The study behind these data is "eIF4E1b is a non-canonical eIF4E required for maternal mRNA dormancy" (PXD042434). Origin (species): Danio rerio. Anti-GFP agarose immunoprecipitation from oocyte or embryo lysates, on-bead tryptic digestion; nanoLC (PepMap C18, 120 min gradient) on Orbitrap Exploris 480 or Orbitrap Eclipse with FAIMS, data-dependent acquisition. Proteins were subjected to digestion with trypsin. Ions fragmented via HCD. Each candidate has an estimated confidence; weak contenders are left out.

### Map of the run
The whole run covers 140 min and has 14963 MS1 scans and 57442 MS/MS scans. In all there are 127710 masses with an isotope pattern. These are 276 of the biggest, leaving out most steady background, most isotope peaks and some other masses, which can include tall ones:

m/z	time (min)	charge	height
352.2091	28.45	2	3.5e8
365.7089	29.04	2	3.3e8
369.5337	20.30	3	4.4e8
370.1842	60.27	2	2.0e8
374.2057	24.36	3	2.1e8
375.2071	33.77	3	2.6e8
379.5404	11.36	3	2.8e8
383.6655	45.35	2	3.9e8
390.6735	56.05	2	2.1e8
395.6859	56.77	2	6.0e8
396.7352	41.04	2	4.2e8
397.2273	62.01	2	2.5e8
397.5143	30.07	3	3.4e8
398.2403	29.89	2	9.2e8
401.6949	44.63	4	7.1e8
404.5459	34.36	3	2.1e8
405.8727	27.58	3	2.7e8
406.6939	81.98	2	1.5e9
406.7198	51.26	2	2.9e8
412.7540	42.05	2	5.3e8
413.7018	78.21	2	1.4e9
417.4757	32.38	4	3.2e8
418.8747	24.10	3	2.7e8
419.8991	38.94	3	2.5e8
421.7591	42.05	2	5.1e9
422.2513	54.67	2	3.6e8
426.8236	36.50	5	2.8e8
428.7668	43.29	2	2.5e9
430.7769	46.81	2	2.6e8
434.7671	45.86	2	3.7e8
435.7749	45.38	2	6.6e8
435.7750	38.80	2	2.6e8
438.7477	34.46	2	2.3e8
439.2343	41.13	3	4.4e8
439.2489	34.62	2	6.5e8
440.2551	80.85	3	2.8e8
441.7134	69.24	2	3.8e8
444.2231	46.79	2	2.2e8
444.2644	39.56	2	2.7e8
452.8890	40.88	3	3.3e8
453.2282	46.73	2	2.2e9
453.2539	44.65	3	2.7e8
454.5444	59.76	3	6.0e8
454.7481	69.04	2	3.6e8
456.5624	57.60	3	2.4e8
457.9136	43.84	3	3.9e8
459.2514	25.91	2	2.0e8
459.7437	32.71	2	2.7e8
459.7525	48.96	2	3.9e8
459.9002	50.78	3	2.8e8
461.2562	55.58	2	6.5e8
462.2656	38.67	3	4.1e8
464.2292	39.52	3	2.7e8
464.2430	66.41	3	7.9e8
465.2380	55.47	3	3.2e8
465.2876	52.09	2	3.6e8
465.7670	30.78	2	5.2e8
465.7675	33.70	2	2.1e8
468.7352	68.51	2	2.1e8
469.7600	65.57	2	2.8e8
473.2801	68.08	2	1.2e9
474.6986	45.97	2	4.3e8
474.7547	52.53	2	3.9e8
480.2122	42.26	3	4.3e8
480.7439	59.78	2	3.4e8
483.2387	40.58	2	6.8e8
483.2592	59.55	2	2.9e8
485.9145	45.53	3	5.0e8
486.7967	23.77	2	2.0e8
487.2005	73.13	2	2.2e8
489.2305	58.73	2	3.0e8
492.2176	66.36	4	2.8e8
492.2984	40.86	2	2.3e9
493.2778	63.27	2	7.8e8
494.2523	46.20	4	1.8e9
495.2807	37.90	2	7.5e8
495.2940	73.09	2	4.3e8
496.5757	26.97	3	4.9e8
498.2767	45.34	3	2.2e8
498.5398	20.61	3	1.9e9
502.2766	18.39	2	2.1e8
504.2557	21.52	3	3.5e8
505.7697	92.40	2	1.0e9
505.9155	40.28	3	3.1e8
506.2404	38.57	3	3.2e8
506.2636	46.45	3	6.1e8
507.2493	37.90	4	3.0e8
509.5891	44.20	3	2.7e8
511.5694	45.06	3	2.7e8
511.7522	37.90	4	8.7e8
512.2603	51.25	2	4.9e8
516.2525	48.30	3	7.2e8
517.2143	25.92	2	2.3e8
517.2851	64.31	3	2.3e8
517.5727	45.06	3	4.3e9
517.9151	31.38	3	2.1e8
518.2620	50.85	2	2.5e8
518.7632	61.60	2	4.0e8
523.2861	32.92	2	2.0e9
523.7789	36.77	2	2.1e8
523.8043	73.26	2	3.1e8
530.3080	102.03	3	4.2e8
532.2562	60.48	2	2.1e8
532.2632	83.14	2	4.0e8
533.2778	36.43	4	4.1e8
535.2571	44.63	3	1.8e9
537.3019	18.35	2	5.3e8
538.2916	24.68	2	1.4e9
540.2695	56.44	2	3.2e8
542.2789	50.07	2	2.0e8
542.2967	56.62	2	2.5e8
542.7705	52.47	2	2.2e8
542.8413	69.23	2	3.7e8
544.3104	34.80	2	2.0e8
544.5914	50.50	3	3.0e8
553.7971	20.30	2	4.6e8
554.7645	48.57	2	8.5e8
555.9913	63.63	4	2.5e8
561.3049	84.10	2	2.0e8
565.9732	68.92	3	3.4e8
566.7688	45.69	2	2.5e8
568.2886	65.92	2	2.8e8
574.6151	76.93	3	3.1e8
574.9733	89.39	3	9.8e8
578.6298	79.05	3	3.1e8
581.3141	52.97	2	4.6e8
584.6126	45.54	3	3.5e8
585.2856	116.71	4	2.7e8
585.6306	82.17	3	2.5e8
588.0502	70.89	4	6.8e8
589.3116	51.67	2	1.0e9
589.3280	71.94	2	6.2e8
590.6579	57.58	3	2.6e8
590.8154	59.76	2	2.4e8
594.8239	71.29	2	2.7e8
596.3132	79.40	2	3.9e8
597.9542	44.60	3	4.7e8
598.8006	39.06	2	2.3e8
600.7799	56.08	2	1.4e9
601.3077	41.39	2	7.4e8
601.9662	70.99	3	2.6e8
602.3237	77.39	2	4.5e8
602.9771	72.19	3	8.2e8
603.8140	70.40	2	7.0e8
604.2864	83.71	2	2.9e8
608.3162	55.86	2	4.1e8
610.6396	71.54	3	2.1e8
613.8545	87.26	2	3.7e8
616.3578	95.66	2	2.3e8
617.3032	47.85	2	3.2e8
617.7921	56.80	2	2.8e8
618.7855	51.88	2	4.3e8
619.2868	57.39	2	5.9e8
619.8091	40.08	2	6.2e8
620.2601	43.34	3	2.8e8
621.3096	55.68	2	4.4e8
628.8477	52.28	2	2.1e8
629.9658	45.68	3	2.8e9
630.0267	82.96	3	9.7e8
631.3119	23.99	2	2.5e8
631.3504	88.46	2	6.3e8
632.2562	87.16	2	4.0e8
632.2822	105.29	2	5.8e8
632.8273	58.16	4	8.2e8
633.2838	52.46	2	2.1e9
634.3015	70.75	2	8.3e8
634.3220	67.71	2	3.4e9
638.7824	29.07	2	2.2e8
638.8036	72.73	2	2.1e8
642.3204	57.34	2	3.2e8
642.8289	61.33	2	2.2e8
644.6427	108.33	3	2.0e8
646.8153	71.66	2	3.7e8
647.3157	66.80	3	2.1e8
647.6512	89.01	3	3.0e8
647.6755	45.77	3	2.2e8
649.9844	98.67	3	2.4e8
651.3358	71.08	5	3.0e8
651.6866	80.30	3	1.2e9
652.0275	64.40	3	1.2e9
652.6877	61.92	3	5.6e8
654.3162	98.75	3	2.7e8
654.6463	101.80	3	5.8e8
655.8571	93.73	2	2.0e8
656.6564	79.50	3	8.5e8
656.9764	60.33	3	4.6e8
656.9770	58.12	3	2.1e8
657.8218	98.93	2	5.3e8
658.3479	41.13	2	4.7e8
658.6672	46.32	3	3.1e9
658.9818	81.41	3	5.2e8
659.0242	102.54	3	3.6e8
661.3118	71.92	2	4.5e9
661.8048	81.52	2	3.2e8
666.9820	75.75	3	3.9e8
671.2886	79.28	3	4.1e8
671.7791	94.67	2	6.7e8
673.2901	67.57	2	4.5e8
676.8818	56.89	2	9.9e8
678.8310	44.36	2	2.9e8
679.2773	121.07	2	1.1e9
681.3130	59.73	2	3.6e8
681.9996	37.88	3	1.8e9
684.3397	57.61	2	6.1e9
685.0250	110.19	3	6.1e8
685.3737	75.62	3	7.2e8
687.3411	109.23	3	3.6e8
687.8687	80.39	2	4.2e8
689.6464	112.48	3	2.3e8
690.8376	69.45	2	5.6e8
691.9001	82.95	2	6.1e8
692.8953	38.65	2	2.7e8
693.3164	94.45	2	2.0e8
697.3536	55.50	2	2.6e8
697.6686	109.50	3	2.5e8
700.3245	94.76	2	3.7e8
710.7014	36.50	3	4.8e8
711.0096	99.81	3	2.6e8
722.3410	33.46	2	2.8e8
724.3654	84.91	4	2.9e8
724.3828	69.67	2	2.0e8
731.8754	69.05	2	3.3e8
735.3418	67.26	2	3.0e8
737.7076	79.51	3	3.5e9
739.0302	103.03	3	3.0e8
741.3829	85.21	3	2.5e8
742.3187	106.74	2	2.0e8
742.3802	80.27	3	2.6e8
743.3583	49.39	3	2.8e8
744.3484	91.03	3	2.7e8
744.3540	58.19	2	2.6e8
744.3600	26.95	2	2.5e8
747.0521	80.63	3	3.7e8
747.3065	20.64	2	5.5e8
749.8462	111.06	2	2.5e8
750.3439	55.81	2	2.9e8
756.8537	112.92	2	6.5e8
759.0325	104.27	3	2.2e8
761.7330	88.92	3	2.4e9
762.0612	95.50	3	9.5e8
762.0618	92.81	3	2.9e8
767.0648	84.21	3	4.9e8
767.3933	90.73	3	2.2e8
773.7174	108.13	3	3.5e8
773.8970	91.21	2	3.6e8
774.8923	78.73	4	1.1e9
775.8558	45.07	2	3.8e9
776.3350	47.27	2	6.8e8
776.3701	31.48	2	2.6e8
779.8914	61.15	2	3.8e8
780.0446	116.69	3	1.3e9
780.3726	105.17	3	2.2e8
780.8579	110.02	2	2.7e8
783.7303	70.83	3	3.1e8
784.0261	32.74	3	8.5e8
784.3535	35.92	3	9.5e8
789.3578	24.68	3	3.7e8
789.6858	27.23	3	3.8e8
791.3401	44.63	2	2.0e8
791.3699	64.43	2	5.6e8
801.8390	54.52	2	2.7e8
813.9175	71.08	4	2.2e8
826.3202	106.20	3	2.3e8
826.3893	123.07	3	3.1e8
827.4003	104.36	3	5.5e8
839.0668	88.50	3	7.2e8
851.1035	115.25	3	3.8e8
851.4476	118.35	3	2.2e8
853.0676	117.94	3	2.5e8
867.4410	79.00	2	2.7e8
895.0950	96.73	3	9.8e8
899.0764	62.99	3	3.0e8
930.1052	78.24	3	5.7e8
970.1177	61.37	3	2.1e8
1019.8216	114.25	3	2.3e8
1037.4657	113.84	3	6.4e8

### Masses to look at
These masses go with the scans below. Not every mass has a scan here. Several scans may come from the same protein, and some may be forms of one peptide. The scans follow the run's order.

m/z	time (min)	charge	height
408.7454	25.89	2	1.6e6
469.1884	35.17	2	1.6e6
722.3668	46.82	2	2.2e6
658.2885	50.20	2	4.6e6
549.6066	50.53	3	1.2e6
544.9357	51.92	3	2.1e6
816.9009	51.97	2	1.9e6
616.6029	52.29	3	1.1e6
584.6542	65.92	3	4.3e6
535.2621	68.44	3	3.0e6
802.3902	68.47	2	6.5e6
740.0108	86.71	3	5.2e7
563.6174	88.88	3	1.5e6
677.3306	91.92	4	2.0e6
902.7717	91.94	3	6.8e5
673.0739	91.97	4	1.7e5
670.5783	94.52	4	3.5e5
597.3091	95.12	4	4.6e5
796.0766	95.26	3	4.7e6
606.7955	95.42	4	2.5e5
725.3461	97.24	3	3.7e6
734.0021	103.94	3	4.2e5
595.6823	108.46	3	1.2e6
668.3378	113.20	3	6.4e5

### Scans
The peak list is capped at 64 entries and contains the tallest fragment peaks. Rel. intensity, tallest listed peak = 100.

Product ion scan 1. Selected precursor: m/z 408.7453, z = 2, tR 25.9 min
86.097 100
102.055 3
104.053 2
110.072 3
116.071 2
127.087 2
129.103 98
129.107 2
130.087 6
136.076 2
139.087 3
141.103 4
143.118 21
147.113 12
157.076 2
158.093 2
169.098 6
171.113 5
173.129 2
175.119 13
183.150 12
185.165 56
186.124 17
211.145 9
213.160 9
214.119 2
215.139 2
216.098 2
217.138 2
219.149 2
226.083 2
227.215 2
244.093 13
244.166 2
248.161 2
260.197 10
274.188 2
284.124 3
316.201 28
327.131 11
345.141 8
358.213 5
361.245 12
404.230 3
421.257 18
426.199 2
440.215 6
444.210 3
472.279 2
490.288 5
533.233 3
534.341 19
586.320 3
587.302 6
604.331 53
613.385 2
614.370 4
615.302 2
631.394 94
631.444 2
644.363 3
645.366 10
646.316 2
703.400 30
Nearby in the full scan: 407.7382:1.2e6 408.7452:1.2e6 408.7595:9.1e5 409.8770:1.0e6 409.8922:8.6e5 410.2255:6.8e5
Peak labels:
147.113 y1 +K
260.197 y2 +L
361.245 y3 +T
490.288 y4 +E
604.331 y5 +N
703.400 y6 +V
213.160 b2 +LV
129.103 y1-H2O
130.087 y1-NH3
472.279 y4-H2O
586.320 y5-H2O
587.302 y5-NH3
185.165 a2
327.131 int(NET-H2O)
345.141 int(NET)
444.210 int(VNET)
86.097 immonium L/I
102.055 immonium E
Likeliest peptide: LVNETLK
Confidence: secure, 99%
Source protein: BolA-like protein 1 (bola1, A0A8M1N196)

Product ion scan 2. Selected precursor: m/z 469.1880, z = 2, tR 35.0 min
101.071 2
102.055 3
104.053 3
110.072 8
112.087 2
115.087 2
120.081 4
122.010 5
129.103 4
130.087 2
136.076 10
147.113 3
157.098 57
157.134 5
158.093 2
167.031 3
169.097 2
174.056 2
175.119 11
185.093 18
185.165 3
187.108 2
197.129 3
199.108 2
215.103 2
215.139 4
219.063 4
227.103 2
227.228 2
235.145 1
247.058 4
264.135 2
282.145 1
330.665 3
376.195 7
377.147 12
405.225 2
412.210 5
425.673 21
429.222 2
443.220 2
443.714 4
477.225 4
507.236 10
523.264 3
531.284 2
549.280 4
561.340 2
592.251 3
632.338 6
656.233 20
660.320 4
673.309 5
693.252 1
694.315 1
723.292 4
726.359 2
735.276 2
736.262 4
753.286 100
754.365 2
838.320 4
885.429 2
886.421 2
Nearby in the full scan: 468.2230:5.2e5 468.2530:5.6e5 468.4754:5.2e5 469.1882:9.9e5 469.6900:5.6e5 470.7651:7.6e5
Peak labels:
175.119 y1 +R
376.195 y4 +GGS
507.236 y5 +M
656.233 y6 +C[+45.9877]
753.286 y7 +P
377.147 y7++
425.673 y8++ +P
185.093 b2 +SP
282.145 b3 +P
158.093 y1-NH3
735.276 y7-H2O
736.262 y7-NH3
264.135 b3-H2O
157.098 a2
219.063 int(PC[+45.9877]-CO)
247.058 int(PC[+45.9877])
104.053 immonium M
112.087 immonium R-NH3
Likeliest peptide: SPPC[+45.9877]MGGSR
Confidence: probable, 90%
Source protein: BolA-like protein 1 (bola1, A0A8M1N196)

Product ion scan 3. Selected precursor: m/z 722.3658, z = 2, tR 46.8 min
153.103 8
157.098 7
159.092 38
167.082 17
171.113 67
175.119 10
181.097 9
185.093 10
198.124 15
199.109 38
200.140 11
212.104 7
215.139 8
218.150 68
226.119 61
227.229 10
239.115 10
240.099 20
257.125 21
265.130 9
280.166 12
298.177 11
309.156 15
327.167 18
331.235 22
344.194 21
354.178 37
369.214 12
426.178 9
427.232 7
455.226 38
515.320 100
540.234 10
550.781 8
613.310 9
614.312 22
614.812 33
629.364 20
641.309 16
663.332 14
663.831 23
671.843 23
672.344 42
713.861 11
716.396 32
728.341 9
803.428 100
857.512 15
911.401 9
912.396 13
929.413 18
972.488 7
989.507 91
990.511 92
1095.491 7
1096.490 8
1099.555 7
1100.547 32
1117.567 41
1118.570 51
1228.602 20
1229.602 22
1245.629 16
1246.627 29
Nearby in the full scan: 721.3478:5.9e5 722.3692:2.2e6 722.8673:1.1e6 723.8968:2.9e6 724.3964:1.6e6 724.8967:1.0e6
Peak labels:
218.150 y2 +AK
331.235 y3 +L
515.320 y5 +PS
629.364 y6 +N
716.396 y7 +S
803.428 y8 +S
989.507 y9 +W
1117.567 y10 +Q
1245.629 y11 +Q
671.843 y12++ +P
199.109 b2 +TP
327.167 b3 +Q
455.226 b4 +Q
641.309 b5 +W
728.341 b6 +S
929.413 b8 +SN
200.140 y2-H2O
972.488 y9-NH3
1099.555 y10-H2O
1100.547 y10-NH3
1228.602 y11-NH3
614.312 y11-H2O++
663.332 y12-NH3++
181.097 b2-H2O
309.156 b3-H2O
911.401 b8-H2O
1095.491 b10-H2O
171.113 a2
427.232 a4
613.310 a5
157.098 int(PS-CO)
167.082 int(PS-H2O)
185.093 int(PS)
198.124 int(PQ-CO)
212.104 int(NP)
226.119 int(PQ)
257.125 int(QQ)
280.166 int(PSL-H2O)
298.177 int(PSL)
354.178 int(PQQ)
369.214 int(PSLA)
159.092 immonium W
614.812 y11-H2O++ M+1
663.831 y12-NH3++ M+1
990.511 y9 M+1
1096.490 b10-H2O M+1
1118.570 y10 M+1
1229.602 y11-NH3 M+1
Likeliest peptide: TPQQWSSNPSLAK
Confidence: secure, 99%
Source protein: BolA-like protein 1 (bola1, A0A8M1N196)

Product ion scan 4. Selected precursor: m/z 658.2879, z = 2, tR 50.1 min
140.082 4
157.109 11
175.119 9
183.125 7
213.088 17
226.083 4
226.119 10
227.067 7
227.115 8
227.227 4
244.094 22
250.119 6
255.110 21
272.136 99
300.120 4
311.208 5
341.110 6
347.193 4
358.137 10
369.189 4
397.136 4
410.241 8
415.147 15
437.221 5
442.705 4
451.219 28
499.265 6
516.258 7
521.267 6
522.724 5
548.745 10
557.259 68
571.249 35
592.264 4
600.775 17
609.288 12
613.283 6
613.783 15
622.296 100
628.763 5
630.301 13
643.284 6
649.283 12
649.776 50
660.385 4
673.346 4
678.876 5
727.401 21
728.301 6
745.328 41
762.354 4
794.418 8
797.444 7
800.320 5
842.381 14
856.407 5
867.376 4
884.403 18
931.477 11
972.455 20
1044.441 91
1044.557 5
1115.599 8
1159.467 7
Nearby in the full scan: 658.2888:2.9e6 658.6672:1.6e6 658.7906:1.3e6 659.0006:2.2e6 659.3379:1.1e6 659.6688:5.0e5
Peak labels: none made
Likeliest peptide: unknown
Seems to contain ions of: DQNYPGAIAIHHPNVAEK (3+), giving b2 244.094, y3 347.193, b3 358.137, y7 794.418, y8 931.477, y9 1044.557, y10 1115.599

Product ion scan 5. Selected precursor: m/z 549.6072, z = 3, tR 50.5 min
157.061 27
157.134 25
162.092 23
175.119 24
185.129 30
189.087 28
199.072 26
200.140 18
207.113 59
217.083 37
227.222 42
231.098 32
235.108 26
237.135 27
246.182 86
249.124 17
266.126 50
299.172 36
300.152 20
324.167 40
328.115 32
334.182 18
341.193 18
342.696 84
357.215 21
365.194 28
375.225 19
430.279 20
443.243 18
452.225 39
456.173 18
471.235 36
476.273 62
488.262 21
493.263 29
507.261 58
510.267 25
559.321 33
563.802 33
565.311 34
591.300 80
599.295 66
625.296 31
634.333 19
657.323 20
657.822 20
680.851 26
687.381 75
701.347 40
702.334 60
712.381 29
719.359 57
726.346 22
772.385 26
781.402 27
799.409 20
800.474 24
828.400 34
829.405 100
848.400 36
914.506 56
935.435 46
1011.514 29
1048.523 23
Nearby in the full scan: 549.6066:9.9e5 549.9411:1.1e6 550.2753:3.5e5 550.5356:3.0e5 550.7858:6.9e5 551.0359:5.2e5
Peak labels:
246.182 y2 +VK
375.225 y3 +E
476.273 y4 +T
591.300 y5 +D
719.359 y6 +Q
848.400 y7 +E
935.435 y8 +S
1048.523 y9 +L
657.323 y11++ +HQ
235.108 b2 +FS
471.235 b4 +VH
599.295 b5 +Q
300.152 b5++
712.381 b6 +L
799.409 b7 +S
357.215 y3-H2O
701.347 y6-H2O
702.334 y6-NH3
781.402 b7-H2O
207.113 a2
443.243 a4
324.167 int(SVH)
365.194 int(VHQ)
452.225 int(SVHQ)
657.822 y11++ M+1
Likeliest peptide: FSVHQLSEQDTEVK
Confidence: secure, 99%
Source protein: Integrin alpha V (itgav, Q3LTM3)

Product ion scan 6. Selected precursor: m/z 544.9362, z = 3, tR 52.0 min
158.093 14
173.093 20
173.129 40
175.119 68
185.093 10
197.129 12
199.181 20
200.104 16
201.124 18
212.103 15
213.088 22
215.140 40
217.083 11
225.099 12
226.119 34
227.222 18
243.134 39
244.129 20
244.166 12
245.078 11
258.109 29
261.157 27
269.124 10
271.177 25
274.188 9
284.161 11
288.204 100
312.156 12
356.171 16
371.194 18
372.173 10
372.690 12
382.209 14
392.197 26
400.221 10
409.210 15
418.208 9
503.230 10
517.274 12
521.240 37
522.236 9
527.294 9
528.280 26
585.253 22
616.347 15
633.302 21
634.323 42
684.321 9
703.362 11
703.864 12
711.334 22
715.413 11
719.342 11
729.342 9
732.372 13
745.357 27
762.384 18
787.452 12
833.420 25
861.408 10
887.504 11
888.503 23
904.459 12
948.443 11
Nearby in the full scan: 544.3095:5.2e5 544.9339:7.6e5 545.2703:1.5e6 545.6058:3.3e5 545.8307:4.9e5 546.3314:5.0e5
Peak labels:
261.157 y2 +NK
392.197 y3 +M
521.240 y4 +E
634.323 y5 +I
762.384 y6 +Q
833.420 y7 +A
904.459 y8 +A
243.134 b2 +LE
372.173 b3 +E
729.342 b8
244.129 y2-NH3
503.230 y4-H2O
745.357 y6-NH3
372.690 y6-H2O++
711.334 b8-H2O
215.140 a2
258.109 int(EAG)
371.194 int(QIE)
Likeliest peptide: LEEAGGATAAQIEMNK
Confidence: secure, 99%
Source protein: Myosin heavy chain 4 (myhc4, A2BGX6)

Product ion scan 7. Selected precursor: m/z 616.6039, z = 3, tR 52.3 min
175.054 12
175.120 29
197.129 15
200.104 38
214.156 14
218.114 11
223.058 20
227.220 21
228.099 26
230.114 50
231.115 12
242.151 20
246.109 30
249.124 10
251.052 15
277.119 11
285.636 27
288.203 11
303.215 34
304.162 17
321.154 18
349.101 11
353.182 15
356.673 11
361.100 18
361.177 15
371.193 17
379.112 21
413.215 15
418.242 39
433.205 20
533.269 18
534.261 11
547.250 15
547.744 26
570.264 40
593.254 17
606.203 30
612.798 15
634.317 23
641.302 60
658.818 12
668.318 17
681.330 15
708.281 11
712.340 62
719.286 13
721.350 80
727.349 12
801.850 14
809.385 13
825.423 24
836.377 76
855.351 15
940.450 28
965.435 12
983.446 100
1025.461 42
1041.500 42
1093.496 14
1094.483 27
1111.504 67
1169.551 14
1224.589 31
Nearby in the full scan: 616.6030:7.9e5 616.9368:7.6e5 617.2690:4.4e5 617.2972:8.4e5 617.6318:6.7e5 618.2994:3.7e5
Peak labels:
303.215 y2 +RK
418.242 y3 +D
533.269 y4 +D
634.317 y5 +T
721.350 y6 +S
361.177 y6++
836.377 y7 +D
983.446 y8 +F
1111.504 y9 +Q
1224.589 y10 +I
612.798 y10++
727.349 y12++ +TQ
801.850 y13++ +C[+45.9877]
246.109 b3 +SGT
965.435 y8-H2O
1093.496 y9-H2O
1094.483 y9-NH3
547.250 y9-H2O++
547.744 y9-NH3++
668.318 y11-NH3++
228.099 b3-H2O
606.203 b6-H2O
719.286 b7-H2O
218.114 a3
214.156 int(QI-CO)
223.058 int(TC[+45.9877]-CO)
230.114 int(TQ)
242.151 int(QI)
251.052 int(TC[+45.9877])
361.100 int(C[+45.9877]TQ-H2O)
379.112 int(C[+45.9877]TQ)
Likeliest peptide: SGTC[+45.9877]TQIQFDSTDDRK
Confidence: probable, 90%
Source protein: Integrin alpha V (itgav, Q3LTM3)
Looks chimeric with: KFEEFQTDLAAHEER (3+), giving y1 175.120, y2 304.162, y3 433.205, b4 534.261, y4 570.264, y5 641.302, b5 681.330, y6 712.340, b6 809.385, y7 825.423, y8 940.450, b8 1025.461, y9 1041.500, y10 1169.551

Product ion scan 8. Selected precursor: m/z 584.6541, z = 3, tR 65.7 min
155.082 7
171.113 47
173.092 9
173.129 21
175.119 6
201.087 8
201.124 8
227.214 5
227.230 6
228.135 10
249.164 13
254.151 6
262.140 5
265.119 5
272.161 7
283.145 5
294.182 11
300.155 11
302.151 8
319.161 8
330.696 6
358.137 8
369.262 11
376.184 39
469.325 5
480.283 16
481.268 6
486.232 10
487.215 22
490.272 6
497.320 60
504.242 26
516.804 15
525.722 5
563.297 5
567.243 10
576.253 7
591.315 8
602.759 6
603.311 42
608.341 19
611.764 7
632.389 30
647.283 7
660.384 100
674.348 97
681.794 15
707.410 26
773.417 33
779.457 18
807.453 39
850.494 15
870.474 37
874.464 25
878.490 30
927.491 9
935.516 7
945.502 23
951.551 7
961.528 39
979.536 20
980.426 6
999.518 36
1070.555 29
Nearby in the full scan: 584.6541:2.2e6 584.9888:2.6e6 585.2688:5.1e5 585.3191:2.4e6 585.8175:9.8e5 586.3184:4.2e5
Peak labels:
262.140 y2 +DK
319.161 y3 +G
376.184 y4 +G
504.242 y5 +Q
603.311 y6 +V
674.348 y7 +A
773.417 y8 +V
874.464 y9 +T
945.502 y10 +A
369.262 b3 +RVI
497.320 b4 +Q
249.164 b4++
660.384 b5 +Y
330.696 b5++
807.453 b6 +F
878.490 b7 +A
979.536 b8 +T
490.272 b8++
486.232 y5-H2O
487.215 y5-NH3
927.491 y10-H2O
961.528 b8-H2O
481.268 b8-H2O++
469.325 a4
632.389 a5
779.457 a6
850.494 a7
155.082 int(AT-H2O)
173.092 int(AT)
173.129 int(TV-CO)
201.124 int(TV)
228.135 int(VQ)
254.151 int(ATV-H2O)
272.161 int(ATV)
358.137 int(QGGD)
Likeliest peptide: RVIQYFATVAVQGGDK
Confidence: secure, 99%
Source protein: Myosin heavy chain 4 (myhc4, A2BGX6)
Looks chimeric with: VAEYVQSVFK (2+), giving b2 171.113, y2 294.182, b3 300.155, y4 480.283, y5 608.341, y6 707.410, y7 870.474, y8 999.518, y9 1070.555

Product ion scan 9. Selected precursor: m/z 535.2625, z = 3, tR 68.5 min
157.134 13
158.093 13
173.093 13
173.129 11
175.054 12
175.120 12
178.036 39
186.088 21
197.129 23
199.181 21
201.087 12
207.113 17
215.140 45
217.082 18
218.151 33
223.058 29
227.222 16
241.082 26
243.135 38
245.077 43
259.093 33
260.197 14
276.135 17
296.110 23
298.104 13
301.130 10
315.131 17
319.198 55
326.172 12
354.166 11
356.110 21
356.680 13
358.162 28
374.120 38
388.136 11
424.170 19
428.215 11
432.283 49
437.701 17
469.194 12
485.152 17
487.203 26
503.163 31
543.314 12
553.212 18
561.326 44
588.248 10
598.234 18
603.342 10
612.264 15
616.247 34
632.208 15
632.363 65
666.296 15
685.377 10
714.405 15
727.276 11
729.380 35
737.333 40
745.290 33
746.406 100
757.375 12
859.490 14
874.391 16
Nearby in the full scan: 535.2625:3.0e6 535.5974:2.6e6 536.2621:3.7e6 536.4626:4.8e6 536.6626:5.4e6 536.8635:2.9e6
Peak labels:
218.151 y2 +AK
319.198 y3 +T
432.283 y4 +L
561.326 y5 +E
632.363 y6 +A
746.406 y7 +N
859.490 y8 +I
243.135 b2 +LE
358.162 b3 +D
487.203 b4 +E
616.247 b5 +E
745.290 b6 +E
543.314 y5-H2O
729.380 y7-NH3
737.333 y13-NH3++
469.194 b4-H2O
598.234 b5-H2O
727.276 b6-H2O
215.140 a2
588.248 a5
158.093 int(NA-CO)
173.093 int(TA)
186.088 int(NA)
201.087 int(AE)
217.082 int(ED-CO)
241.082 int(EE-H2O)
245.077 int(ED)
259.093 int(EE)
315.131 int(NAE)
356.110 int(EDE-H2O)
374.120 int(EDE)
388.136 int(EEE)
428.215 int(EINA)
503.163 int(EDEE)
Likeliest peptide: LEDEEEINAELTAK
Confidence: secure, 99%
Source protein: Myosin heavy chain 4 (myhc4, A2BGX6)

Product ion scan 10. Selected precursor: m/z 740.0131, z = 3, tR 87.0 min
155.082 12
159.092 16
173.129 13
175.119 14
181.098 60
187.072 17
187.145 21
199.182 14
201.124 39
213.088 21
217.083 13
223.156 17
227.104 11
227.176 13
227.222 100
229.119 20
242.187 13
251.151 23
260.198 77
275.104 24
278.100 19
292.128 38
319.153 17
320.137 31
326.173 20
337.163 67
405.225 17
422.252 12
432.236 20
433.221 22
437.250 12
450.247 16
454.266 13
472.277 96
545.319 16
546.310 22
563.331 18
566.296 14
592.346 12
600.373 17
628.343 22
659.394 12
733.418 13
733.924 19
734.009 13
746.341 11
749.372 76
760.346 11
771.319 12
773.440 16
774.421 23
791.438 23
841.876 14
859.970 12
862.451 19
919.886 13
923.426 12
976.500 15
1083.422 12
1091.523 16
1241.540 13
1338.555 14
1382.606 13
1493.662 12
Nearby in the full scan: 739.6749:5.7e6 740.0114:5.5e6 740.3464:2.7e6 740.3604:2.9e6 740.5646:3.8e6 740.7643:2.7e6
Peak labels:
260.198 y2 +LK
472.277 y4 +PD
600.373 y5 +K
749.372 y6 +C[+45.9877]
862.451 y7 +I
976.500 y8 +N
1091.523 y9 +D
771.319 y13++
337.163 b3 +QAH
450.247 b4 +I
563.331 b5 +L
791.438 b7 +LD
1241.540 b11
242.187 y2-H2O
454.266 y4-H2O
319.153 b3-H2O
320.137 b3-NH3
432.236 b4-H2O
433.221 b4-NH3
545.319 b5-H2O
546.310 b5-NH3
659.394 b6-NH3
773.440 b7-H2O
774.421 b7-NH3
923.426 b8-NH3
1338.555 b12-NH3
422.252 a4
734.009 p-NH3+++
187.072 int(GE)
199.182 int(IL-CO)
201.124 int(LD-CO)
213.088 int(PD)
223.156 int(HI-CO)
227.176 int(IL)
229.119 int(LD)
251.151 int(HI)
278.100 int(C[+45.9877]K)
326.173 int(PDL)
Likeliest peptide: QAHILLDC[+45.9877]GEDNIC[+45.9877]KPDLK via the M+1 peak
Confidence: probable, 90%
Source protein: Integrin alpha V (itgav, Q3LTM3)

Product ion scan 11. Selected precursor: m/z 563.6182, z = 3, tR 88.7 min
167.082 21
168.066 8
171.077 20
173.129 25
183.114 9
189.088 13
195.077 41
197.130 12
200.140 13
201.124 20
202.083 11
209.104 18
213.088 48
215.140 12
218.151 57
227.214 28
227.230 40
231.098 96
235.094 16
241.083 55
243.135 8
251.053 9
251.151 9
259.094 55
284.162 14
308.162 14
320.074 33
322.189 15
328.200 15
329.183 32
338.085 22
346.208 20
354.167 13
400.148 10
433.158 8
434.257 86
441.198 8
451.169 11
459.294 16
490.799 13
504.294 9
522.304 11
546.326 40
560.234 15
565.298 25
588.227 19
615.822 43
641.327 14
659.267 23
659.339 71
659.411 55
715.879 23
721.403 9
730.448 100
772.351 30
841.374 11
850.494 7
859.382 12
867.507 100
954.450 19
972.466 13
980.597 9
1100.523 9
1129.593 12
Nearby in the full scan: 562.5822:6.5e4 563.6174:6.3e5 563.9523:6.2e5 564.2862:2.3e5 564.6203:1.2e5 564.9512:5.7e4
Peak labels:
218.151 y2 +AK
346.208 y3 +Q
459.294 y4 +I
546.326 y5 +S
659.411 y6 +L
730.448 y7 +A
867.507 y8 +H
434.257 y8++
980.597 y9 +I
490.799 y9++
1129.593 y10 +C[+45.9877]
565.298 y10++
615.822 y11++ +T
659.339 y12++ +S
715.879 y13++ +L
259.094 b2 +EE
200.140 y2-H2O
201.124 y2-NH3
328.200 y3-H2O
329.183 y3-NH3
241.083 b2-H2O
354.167 b3-H2O
441.198 b4-H2O
231.098 a2
171.077 int(ST-H2O)
189.088 int(ST)
209.104 int(HA)
215.140 int(EL-CO)
243.135 int(EL)
251.053 int(TC[+45.9877])
251.151 int(IH)
320.074 int(STC[+45.9877]-H2O)
322.189 int(IHA)
338.085 int(STC[+45.9877])
400.148 int(C[+45.9877]IH)
451.169 int(LSTC[+45.9877])
Likeliest peptide: EELSTC[+45.9877]IHALSIQAK
Confidence: probable, 90%
Source protein: BolA-like protein 1 (bola1, A0A8M1N196)

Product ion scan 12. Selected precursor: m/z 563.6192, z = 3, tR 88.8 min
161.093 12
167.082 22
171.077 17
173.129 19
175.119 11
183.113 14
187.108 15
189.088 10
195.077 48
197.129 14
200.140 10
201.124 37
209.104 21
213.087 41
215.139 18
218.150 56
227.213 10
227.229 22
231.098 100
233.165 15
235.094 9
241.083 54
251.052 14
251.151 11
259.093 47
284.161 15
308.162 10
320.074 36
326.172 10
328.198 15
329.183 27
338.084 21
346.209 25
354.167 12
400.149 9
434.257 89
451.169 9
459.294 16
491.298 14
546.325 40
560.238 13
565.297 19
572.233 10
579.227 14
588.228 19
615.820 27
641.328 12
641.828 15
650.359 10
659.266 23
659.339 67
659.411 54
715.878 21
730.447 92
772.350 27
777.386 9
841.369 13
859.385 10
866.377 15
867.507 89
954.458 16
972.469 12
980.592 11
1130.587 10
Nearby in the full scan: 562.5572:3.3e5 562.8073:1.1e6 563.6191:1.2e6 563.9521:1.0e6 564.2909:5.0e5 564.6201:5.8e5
The same precursor as scan 11 and at about the same time. Shared peaks include scan 11's y7, y8, y8++, y9, y10++, y11++, y12++ and y13++.
Peak labels:
218.150 y2 +AK
346.209 y3 +Q
459.294 y4 +I
546.325 y5 +S
659.411 y6 +L
730.447 y7 +A
867.507 y8 +H
434.257 y8++
980.592 y9 +I
565.297 y10++ +C[+45.9877]
615.820 y11++ +T
659.339 y12++ +S
715.878 y13++ +L
259.093 b2 +EE
200.140 y2-H2O
201.124 y2-NH3
328.198 y3-H2O
329.183 y3-NH3
241.083 b2-H2O
354.167 b3-H2O
231.098 a2
161.093 int(ST-CO)
171.077 int(ST-H2O)
189.088 int(ST)
209.104 int(HA)
251.052 int(TC[+45.9877])
251.151 int(IH)
320.074 int(STC[+45.9877]-H2O)
338.084 int(STC[+45.9877])
400.149 int(C[+45.9877]IH)
451.169 int(LSTC[+45.9877])
Likeliest peptide: EELSTC[+45.9877]IHALSIQAK
Confidence: probable, 90%
Source protein: BolA-like protein 1 (bola1, A0A8M1N196)

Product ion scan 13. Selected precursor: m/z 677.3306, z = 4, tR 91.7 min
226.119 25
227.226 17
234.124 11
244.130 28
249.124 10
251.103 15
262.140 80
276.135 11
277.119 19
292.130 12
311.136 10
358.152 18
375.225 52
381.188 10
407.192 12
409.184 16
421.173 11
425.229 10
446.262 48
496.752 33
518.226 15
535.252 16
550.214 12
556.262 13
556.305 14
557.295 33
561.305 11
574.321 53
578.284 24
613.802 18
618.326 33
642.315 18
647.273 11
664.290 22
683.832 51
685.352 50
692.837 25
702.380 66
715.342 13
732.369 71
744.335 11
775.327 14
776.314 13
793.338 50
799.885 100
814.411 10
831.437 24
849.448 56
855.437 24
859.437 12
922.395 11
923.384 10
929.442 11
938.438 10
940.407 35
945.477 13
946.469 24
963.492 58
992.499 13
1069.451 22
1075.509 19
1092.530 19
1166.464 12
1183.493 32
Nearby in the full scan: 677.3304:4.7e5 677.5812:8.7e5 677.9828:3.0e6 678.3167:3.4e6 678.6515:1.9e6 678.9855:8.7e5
Peak labels:
262.140 y2 +DK
375.225 y3 +L
561.305 y4 +W
618.326 y5 +G
732.369 y6 +N
831.437 y7 +V
945.477 y8 +N
409.184 b4
855.437 b8
992.499 b9 +H
496.752 b9++
578.284 b10++ +Y
613.802 b11++ +A
642.315 b12++ +G
692.837 b13++ +T
799.885 b15++ +VD
938.438 b17++ +YN
715.342 y6-NH3
814.411 y7-NH3
683.832 b13-H2O++
929.442 b17-H2O++
244.130 a3
381.188 a4
292.130 int(YAG)
358.152 int(NGW)
Likeliest peptide: AEAHFSLVHYAGTVDYNVNGWLDK
Confidence: secure, 99%
Source protein: Myosin heavy chain 4 (myhc4, A2BGX6)
Looks chimeric with: DKYQEEFENFQQALDK (3+), giving b3 407.192, y4 446.262, b4 535.252, y5 574.321, y6 702.380, b6 793.338, y7 849.448, b7 940.407, y8 963.492, b8 1069.451, y9 1092.530, b9 1183.493

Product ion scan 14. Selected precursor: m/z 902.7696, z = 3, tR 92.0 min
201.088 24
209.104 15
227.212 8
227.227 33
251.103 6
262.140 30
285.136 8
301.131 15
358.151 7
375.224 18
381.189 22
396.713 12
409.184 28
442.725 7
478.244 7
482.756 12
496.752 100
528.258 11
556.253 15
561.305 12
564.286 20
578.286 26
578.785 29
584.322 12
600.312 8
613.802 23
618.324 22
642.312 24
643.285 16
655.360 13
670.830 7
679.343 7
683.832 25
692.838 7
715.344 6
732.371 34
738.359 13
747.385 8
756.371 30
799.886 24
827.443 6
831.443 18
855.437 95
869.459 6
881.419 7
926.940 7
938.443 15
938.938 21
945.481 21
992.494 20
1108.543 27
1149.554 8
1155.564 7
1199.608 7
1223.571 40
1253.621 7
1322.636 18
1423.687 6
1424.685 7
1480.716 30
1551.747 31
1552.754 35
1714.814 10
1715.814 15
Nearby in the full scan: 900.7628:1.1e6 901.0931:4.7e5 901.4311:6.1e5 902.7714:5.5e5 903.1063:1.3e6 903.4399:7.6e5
The same neutral mass as scan 13, at another charge and at about the same time. Recurring here: that scan's b17++, y2, y3, y4, y5, y6, y7 and y8.
Peak labels:
262.140 y2 +DK
375.224 y3 +L
561.305 y4 +W
618.324 y5 +G
732.371 y6 +N
831.443 y7 +V
945.481 y8 +N
1108.543 y9 +Y
1223.571 y10 +D
1322.636 y11 +V
1423.687 y12 +T
1480.716 y13 +G
1551.747 y14 +A
1714.814 y15 +Y
1149.554 y20++
1253.621 y22++ +AH
201.088 b2 +AE
409.184 b4 +AH
556.253 b5 +F
643.285 b6 +S
756.371 b7 +L
855.437 b8 +V
992.494 b9 +H
496.752 b9++
1155.564 b10 +Y
578.286 b10++
613.802 b11++ +A
642.312 b12++ +G
692.838 b13++ +T
799.886 b15++ +VD
881.419 b16++ +Y
938.443 b17++ +N
600.312 y5-H2O
715.344 y6-NH3
738.359 b7-H2O
683.832 b13-H2O++
381.189 a4
528.258 a5
827.443 a8
209.104 int(AH)
285.136 int(HF)
301.131 int(HY)
358.151 int(NGW)
578.785 b10++ M+1
938.938 b17++ M+1
1424.685 y12 M+1
1552.754 y14 M+1
1715.814 y15 M+1
Likeliest peptide: AEAHFSLVHYAGTVDYNVNGWLDK
Confidence: secure, 99%
Source protein: Myosin heavy chain 4 (myhc4, A2BGX6)

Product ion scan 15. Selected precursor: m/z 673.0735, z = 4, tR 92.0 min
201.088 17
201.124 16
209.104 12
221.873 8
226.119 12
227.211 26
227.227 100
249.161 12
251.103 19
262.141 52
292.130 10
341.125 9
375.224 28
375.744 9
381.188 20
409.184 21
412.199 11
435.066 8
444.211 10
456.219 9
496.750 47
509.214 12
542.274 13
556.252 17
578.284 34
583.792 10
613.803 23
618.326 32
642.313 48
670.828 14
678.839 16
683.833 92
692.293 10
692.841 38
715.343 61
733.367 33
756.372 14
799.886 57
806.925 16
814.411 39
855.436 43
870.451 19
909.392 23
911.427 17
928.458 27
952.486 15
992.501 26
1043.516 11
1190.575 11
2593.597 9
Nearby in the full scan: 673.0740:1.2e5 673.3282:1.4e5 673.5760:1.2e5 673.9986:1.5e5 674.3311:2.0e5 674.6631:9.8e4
Relative to scan 14, this peptide measures about 17.02 Da lighter. The peaks in common include that scan's b10++, b11++, b12++, b13++, b15++, y2, y3 and y5. Moved by the same mass: that scan's y6 to 715.343, y7 to 814.411, y8 to 928.458.
Peak labels:
262.141 y2 +DK
375.224 y3 +L
618.326 y5 +GW
715.343 y6 +N[Ammonia-loss]
814.411 y7 +V
928.458 y8 +N
201.088 b2 +AE
409.184 b4 +AH
556.252 b5 +F
756.372 b7 +SL
855.436 b8 +V
992.501 b9 +H
496.750 b9++
578.284 b10++ +Y
613.803 b11++ +A
642.313 b12++ +G
692.841 b13++ +T
799.886 b15++ +VD
911.427 y8-NH3
456.219 y8-NH3++
683.833 b13-H2O++
733.367 b14-H2O++
381.188 a4
201.124 int(SL)
209.104 int(AH)
292.130 int(YAG)
341.125 int(N[Ammonia-loss]GW)
Likeliest peptide: AEAHFSLVHYAGTVDYNVN[Ammonia-loss]GWLDK
Confidence: favoured, 75%
Competing matches: none of these, outside chance, 25%
Source protein: Myosin heavy chain 4 (myhc4, A2BGX6), if the peptide is right

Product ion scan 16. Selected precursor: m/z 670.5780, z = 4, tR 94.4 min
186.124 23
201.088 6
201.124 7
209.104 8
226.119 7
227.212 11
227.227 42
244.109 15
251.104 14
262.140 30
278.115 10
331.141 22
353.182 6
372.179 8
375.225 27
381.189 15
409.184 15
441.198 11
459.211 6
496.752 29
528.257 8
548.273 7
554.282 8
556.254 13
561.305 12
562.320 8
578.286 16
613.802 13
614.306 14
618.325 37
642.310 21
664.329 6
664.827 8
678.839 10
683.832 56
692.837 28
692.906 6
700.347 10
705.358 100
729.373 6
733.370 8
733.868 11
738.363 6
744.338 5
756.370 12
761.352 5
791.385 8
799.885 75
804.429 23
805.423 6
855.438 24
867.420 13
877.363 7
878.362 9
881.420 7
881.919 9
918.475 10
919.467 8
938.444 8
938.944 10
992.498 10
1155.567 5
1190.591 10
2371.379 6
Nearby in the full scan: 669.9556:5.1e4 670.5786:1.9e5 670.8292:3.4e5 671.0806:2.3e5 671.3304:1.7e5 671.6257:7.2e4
Peak labels:
262.140 y2 +DK
375.225 y3 +L
561.305 y4 +W
618.325 y5 +G
705.358 y6 +S
353.182 y6++
804.429 y7 +V
918.475 y8 +N
201.088 b2 +AE
409.184 b4 +AH
556.254 b5 +F
756.370 b7 +SL
855.438 b8 +V
992.498 b9 +H
496.752 b9++
1155.567 b10 +Y
578.286 b10++
613.802 b11++ +A
642.310 b12++ +G
692.837 b13++ +T
799.885 b15++ +VD
881.420 b16++ +Y
938.444 b17++ +N
738.363 b7-H2O
683.832 b13-H2O++
733.370 b14-H2O++
381.189 a4
528.257 a5
201.124 int(SL)
209.104 int(AH)
244.109 int(GW)
278.115 int(YN)
331.141 int(SGW)
614.306 b11++ M+1
733.868 b14-H2O++ M+1
881.919 b16++ M+1
938.944 b17++ M+1
Likeliest peptide: AEAHFSLVHYAGTVDYNVSGWLDK
Confidence: secure, 99%
Source protein: a variant or close relative of Myosin heavy chain 4 (myhc4, A2BGX6)

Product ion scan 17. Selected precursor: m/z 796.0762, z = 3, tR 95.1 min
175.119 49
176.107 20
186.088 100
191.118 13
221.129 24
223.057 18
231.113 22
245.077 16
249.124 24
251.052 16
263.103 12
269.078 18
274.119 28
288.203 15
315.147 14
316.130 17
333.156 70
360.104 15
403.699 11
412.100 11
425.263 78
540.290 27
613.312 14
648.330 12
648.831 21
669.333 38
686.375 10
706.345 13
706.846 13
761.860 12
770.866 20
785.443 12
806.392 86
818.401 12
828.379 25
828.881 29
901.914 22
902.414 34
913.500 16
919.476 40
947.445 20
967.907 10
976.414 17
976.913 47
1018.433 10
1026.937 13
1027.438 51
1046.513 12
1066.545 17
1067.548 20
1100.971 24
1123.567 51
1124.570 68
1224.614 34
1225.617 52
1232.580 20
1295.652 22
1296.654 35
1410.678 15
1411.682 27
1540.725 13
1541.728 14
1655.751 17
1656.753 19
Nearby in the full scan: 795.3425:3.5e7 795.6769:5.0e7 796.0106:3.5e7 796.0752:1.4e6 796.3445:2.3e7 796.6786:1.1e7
Peak labels:
175.119 y1 +R
818.401 y7
947.445 y8 +E
1046.513 y9 +V
1232.580 y11 +GE
686.375 b6
785.443 b7 +V
913.500 b8 +Q
Likeliest peptide: KLESDLVQIQGEVEDTVQEAR
Confidence: probable, 90%
Source protein: Myosin heavy chain 4 (myhc4, A2BGX6)

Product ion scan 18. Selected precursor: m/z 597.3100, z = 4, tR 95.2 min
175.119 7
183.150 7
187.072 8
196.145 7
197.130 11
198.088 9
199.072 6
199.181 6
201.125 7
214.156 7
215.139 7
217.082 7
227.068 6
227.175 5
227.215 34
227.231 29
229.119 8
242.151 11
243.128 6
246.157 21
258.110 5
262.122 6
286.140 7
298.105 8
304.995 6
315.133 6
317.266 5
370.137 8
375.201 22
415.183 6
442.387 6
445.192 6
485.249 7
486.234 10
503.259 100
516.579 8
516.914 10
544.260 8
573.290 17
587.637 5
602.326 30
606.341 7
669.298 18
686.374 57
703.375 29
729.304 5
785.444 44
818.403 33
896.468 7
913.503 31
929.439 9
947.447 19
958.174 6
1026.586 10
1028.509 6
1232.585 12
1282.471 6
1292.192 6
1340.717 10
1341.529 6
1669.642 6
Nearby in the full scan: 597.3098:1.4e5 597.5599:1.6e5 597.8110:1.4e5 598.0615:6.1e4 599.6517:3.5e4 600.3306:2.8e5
Same neutral mass as scan 17, at another charge and at about the same time. Recurring here: scan 17's b6, b7, b8, y1, y7, y8 and y11.
Peak labels:
175.119 y1 +R
246.157 y2 +A
375.201 y3 +E
503.259 y4 +Q
602.326 y5 +V
703.375 y6 +T
818.403 y7 +D
947.447 y8 +E
1232.585 y11 +GEV
573.290 b5
686.374 b6 +L
785.444 b7 +V
913.503 b8 +Q
1026.586 b9 +I
606.341 b11++ +QG
1340.717 b12 +E
485.249 y4-H2O
486.234 y4-NH3
243.128 y4-H2O++
929.439 y8-H2O
1028.509 y9-H2O
896.468 b8-NH3
187.072 int(GE)
199.072 int(ES-H2O)
201.125 int(TV)
214.156 int(QI-CO)
217.082 int(ES)
229.119 int(DL)
242.151 int(QI)
258.110 int(QE)
286.140 int(GEV)
315.133 int(QGE)
415.183 int(GEVE)
445.192 int(LESD)
Likeliest peptide: KLESDLVQIQGEVEDTVQEAR
Confidence: secure, 99%
Source protein: Myosin heavy chain 4 (myhc4, A2BGX6)

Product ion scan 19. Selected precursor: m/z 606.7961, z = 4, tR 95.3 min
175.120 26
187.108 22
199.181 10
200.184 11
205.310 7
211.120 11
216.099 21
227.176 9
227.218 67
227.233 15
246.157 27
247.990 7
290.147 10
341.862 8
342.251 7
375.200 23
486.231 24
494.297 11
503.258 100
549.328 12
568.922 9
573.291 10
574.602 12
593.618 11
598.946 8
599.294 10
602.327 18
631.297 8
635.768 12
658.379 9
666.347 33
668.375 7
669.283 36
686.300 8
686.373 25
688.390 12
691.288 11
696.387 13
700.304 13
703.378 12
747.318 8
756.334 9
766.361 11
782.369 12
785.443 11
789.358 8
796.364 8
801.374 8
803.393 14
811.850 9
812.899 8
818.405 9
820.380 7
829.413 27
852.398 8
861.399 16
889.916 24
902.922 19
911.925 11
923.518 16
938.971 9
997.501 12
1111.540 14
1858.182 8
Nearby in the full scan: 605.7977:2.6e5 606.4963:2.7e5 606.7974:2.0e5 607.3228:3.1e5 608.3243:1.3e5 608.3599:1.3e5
Relative to scan 18, the neutral mass is about 37.94 Da heavier. Shared peaks include scan 18's b7, y1, y2, y3, y4, y5, y6 and y7.
Peak labels:
175.120 y1 +R
246.157 y2 +A
375.200 y3 +E
503.258 y4 +Q
602.327 y5 +V
703.378 y6 +T
818.405 y7 +D
635.768 y11++
756.334 y13++ +IQ
573.291 b5
686.373 b6 +L
785.443 b7 +V
861.399 b15++
911.925 b16++ +T
486.231 y4-NH3
801.374 y7-NH3
691.288 y12-NH3++
811.850 y14-NH3++
852.398 b15-H2O++
902.922 b16-H2O++
658.379 a6
Likeliest peptide: KLESDLVQIQGEVEDTVQEAR, carrying a calcium ion in place of two protons (+37.947 Da) at an undetermined site
Confidence: probable, 90%
Source protein: Myosin heavy chain 4 (myhc4, A2BGX6)

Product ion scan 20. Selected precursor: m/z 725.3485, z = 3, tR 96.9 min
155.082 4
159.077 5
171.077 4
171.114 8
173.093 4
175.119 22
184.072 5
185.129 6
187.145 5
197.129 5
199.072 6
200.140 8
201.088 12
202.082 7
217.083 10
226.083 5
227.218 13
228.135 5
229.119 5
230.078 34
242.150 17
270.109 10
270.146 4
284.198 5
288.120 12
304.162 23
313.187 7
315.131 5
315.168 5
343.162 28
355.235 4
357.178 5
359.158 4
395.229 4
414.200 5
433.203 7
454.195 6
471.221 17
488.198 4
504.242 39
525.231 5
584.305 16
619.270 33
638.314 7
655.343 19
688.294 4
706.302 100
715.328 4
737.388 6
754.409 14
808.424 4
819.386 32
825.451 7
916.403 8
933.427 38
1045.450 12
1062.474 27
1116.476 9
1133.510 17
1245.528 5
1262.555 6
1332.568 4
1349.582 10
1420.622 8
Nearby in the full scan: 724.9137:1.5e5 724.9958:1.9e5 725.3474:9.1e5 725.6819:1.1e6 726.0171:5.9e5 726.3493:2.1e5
Peak labels:
175.119 y1 +R
304.162 y2 +E
433.203 y3 +E
504.242 y4 +A
619.270 y5 +D
706.302 y6 +S
819.386 y7 +L
933.427 y8 +N
1062.474 y9 +E
1133.510 y10 +A
1262.555 y11 +E
1349.582 y12 +S
1420.622 y13 +A
230.078 b2 +ND
343.162 b3 +L
471.221 b4 +Q
584.305 b5 +L
655.343 b6 +A
754.409 b7 +V
825.451 b8 +A
688.294 y6-H2O
916.403 y8-NH3
1045.450 y9-NH3
1116.476 y10-NH3
1245.528 y11-NH3
1332.568 y12-NH3
454.195 b4-NH3
638.314 b6-NH3
737.388 b7-NH3
808.424 b8-NH3
202.082 a2
315.168 a3
159.077 int(AS)
171.114 int(AV)
173.093 int(EA-CO)
185.129 int(LA)
199.072 int(SE-H2O)
200.140 int(NL-CO)
201.088 int(EA)
217.083 int(SE)
228.135 int(NL)
229.119 int(DL)
242.150 int(LQ)
270.109 int(ASE-H2O)
284.198 int(LAV)
288.120 int(ASE)
313.187 int(QLA)
315.131 int(AEN)
355.235 int(LQL)
357.178 int(DLQ)
359.158 int(ASEA)
Likeliest peptide: NDLQLAVASEAENLSDAEER
Confidence: secure, 99%
Source protein: Myosin heavy chain 4 (myhc4, A2BGX6)

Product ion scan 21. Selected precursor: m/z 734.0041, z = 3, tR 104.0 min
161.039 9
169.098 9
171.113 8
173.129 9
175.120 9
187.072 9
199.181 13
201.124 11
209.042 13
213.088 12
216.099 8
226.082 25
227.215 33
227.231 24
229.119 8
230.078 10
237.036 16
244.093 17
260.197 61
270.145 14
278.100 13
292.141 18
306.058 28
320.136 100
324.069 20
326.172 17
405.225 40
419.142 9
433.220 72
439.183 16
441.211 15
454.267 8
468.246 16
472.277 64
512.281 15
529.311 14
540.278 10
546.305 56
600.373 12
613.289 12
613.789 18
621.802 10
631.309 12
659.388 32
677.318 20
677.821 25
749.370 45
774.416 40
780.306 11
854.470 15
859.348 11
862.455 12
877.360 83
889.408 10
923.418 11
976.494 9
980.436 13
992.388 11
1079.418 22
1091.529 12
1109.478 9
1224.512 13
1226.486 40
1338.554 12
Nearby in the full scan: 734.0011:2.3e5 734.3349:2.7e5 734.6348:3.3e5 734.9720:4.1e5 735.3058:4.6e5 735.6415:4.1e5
Peak labels:
260.197 y2 +LK
472.277 y4 +PD
600.373 y5 +K
749.370 y6 +C[+45.9877]
862.455 y7 +I
976.494 y8 +N
1091.529 y9 +D
320.136 b3 +[-17.0265]-QAH
433.220 b4 +I
546.305 b5 +L
659.388 b6 +L
774.416 b7 +D
923.418 b8 +C[+45.9877]
980.436 b9 +G
1109.478 b10 +E
1224.512 b11 +D
1338.554 b12 +N
454.267 y4-H2O
292.141 a3
405.225 a4
187.072 int(GE)
201.124 int(LD-CO)
213.088 int(PD)
229.119 int(LD)
230.078 int(DN)
278.100 int(C[+45.9877]K)
326.172 int(PDL)
Likeliest peptide: [-17.0265]-QAHILLDC[+45.9877]GEDNIC[+45.9877]KPDLK
Confidence: probable, 90%
Source protein: Integrin alpha V (itgav, Q3LTM3)

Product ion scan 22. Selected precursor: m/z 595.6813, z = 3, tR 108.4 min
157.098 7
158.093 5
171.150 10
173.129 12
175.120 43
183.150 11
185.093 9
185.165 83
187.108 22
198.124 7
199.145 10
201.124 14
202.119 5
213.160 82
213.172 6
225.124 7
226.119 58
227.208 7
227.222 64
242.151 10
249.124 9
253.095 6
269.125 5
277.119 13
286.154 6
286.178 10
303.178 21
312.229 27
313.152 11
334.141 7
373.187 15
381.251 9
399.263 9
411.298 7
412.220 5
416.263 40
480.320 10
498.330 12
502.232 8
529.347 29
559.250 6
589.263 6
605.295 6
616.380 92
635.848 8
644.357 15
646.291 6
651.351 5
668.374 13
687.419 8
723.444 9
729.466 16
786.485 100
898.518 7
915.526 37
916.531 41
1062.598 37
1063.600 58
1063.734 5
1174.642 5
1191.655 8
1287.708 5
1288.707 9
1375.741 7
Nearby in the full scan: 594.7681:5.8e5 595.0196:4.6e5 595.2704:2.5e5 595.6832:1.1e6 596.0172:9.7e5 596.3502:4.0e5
Peak labels:
175.120 y1 +R
303.178 y2 +Q
416.263 y3 +L
529.347 y4 +L
616.380 y5 +S
729.466 y6 +L
786.485 y7 +G
915.526 y8 +E
1062.598 y9 +F
1287.708 y11 +PQ
644.357 y11++
213.160 b2 +VL
312.229 b3 +V
411.298 b4 +V
498.330 b5 +S
723.444 b7 +PQ
158.093 y1-NH3
286.154 y2-NH3
635.848 y11-NH3++
480.320 b5-H2O
185.165 a2
157.098 int(SP-CO)
171.150 int(VV-CO)
173.129 int(LS-CO)
185.093 int(SP)
187.108 int(VS)
198.124 int(PQ-CO)
199.145 int(VV)
201.124 int(LS)
226.119 int(PQ)
242.151 int(LQ)
249.124 int(FE-CO)
277.119 int(FE)
286.178 int(VVS)
313.152 int(SPQ)
334.141 int(FEG)
373.187 int(PQF)
399.263 int(LVVS)
412.220 int(VSPQ)
502.232 int(PQFE)
559.250 int(PQFEG)
916.531 y8 M+1
Likeliest peptide: VLVVSPQFEGLSLLQR
Confidence: secure, 99%
Source protein: BolA-like protein 1 (bola1, A0A8M1N196)

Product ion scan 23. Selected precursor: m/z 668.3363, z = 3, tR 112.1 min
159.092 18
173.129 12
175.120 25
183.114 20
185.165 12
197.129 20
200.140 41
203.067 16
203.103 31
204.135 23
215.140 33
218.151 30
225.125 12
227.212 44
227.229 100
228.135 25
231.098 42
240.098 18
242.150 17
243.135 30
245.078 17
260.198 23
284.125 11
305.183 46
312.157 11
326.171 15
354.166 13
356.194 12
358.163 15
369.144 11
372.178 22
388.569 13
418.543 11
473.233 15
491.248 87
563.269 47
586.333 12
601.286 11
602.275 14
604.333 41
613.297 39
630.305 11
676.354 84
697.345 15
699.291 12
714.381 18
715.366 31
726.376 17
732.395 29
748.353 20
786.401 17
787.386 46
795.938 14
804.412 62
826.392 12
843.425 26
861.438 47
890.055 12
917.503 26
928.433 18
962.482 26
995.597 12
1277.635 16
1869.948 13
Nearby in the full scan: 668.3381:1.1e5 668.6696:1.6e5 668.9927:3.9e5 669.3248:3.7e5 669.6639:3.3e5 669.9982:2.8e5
Peak labels:
204.135 y2 +GK
305.183 y3 +T
491.248 y5 +GE
604.333 y6 +L
732.395 y7 +Q
861.438 y8 +E
962.482 y9 +T
1277.635 y12 +SDL
228.135 b2 +NL
356.194 b3 +Q
613.297 b5 +QE
726.376 b6 +I
928.433 b8 +SD
473.233 y5-H2O
714.381 y7-H2O
715.366 y7-NH3
843.425 y8-H2O
630.305 y12-H2O++
200.140 a2
Likeliest peptide: NLQQEISDLTEQLGETGK
Confidence: uncertain, 50%
Competing matches: NLQQEISDLTEQIGETGK, uncertain, 50%
Source protein: Myosin heavy chain 4 (myhc4, A2BGX6)

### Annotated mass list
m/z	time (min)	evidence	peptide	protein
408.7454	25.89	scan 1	LVNETLK	bola1
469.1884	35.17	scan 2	SPPC[+45.9877]MGGSR	bola1
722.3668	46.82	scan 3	TPQQWSSNPSLAK	bola1
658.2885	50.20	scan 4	unknown	-
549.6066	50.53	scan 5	FSVHQLSEQDTEVK	itgav
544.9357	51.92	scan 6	LEEAGGATAAQIEMNK	myhc4
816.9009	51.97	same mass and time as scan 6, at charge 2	LEEAGGATAAQIEMNK	myhc4
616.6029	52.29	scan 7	SGTC[+45.9877]TQIQFDSTDDRK	itgav
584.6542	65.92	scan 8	RVIQYFATVAVQGGDK	myhc4
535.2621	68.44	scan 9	LEDEEEINAELTAK	myhc4
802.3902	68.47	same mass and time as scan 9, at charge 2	LEDEEEINAELTAK	myhc4
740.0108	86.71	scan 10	QAHILLDC[+45.9877]GEDNIC[+45.9877]KPDLK via the M+1 peak	itgav
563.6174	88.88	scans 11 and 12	EELSTC[+45.9877]IHALSIQAK	bola1
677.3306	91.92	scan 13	AEAHFSLVHYAGTVDYNVNGWLDK	myhc4
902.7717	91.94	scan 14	AEAHFSLVHYAGTVDYNVNGWLDK	myhc4
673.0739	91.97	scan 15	AEAHFSLVHYAGTVDYNVN[Ammonia-loss]GWLDK (uncertain)	myhc4, if the peptide is right
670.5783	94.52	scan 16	AEAHFSLVHYAGTVDYNVSGWLDK	a variant or close relative of myhc4
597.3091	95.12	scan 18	KLESDLVQIQGEVEDTVQEAR	myhc4
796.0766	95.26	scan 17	KLESDLVQIQGEVEDTVQEAR	myhc4
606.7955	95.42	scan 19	KLESDLVQIQGEVEDTVQEAR plus a calcium ion in place of two protons (+37.947 Da), site not determined	myhc4
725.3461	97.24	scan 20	NDLQLAVASEAENLSDAEER	myhc4
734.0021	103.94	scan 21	[-17.0265]-QAHILLDC[+45.9877]GEDNIC[+45.9877]KPDLK	itgav
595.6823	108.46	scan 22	VLVVSPQFEGLSLLQR	bola1
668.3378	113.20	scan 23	NLQQEISDLTEQLGETGK (I or L uncertain)	myhc4

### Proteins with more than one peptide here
- Scans 1, 2, 3, 11, 12 and 22: 5 peptides of BolA-like protein 1 (bola1, A0A8M1N196). These scans cover residues 72-87 and 90-133 of its 147 residues.
- Scans 5, 7, 10 and 21: 3 peptides of Integrin alpha V (itgav, Q3LTM3). These scans cover residues 90-105, 614-632 and 724-737 of its 1045 residues.
- Scans 6, 8, 9, 13, 14, 16, 17, 18, 19, 20 and 23: 8 peptides of Myosin heavy chain 4 (myhc4, A2BGX6) or of its close relatives. Scan 15 may belong here too.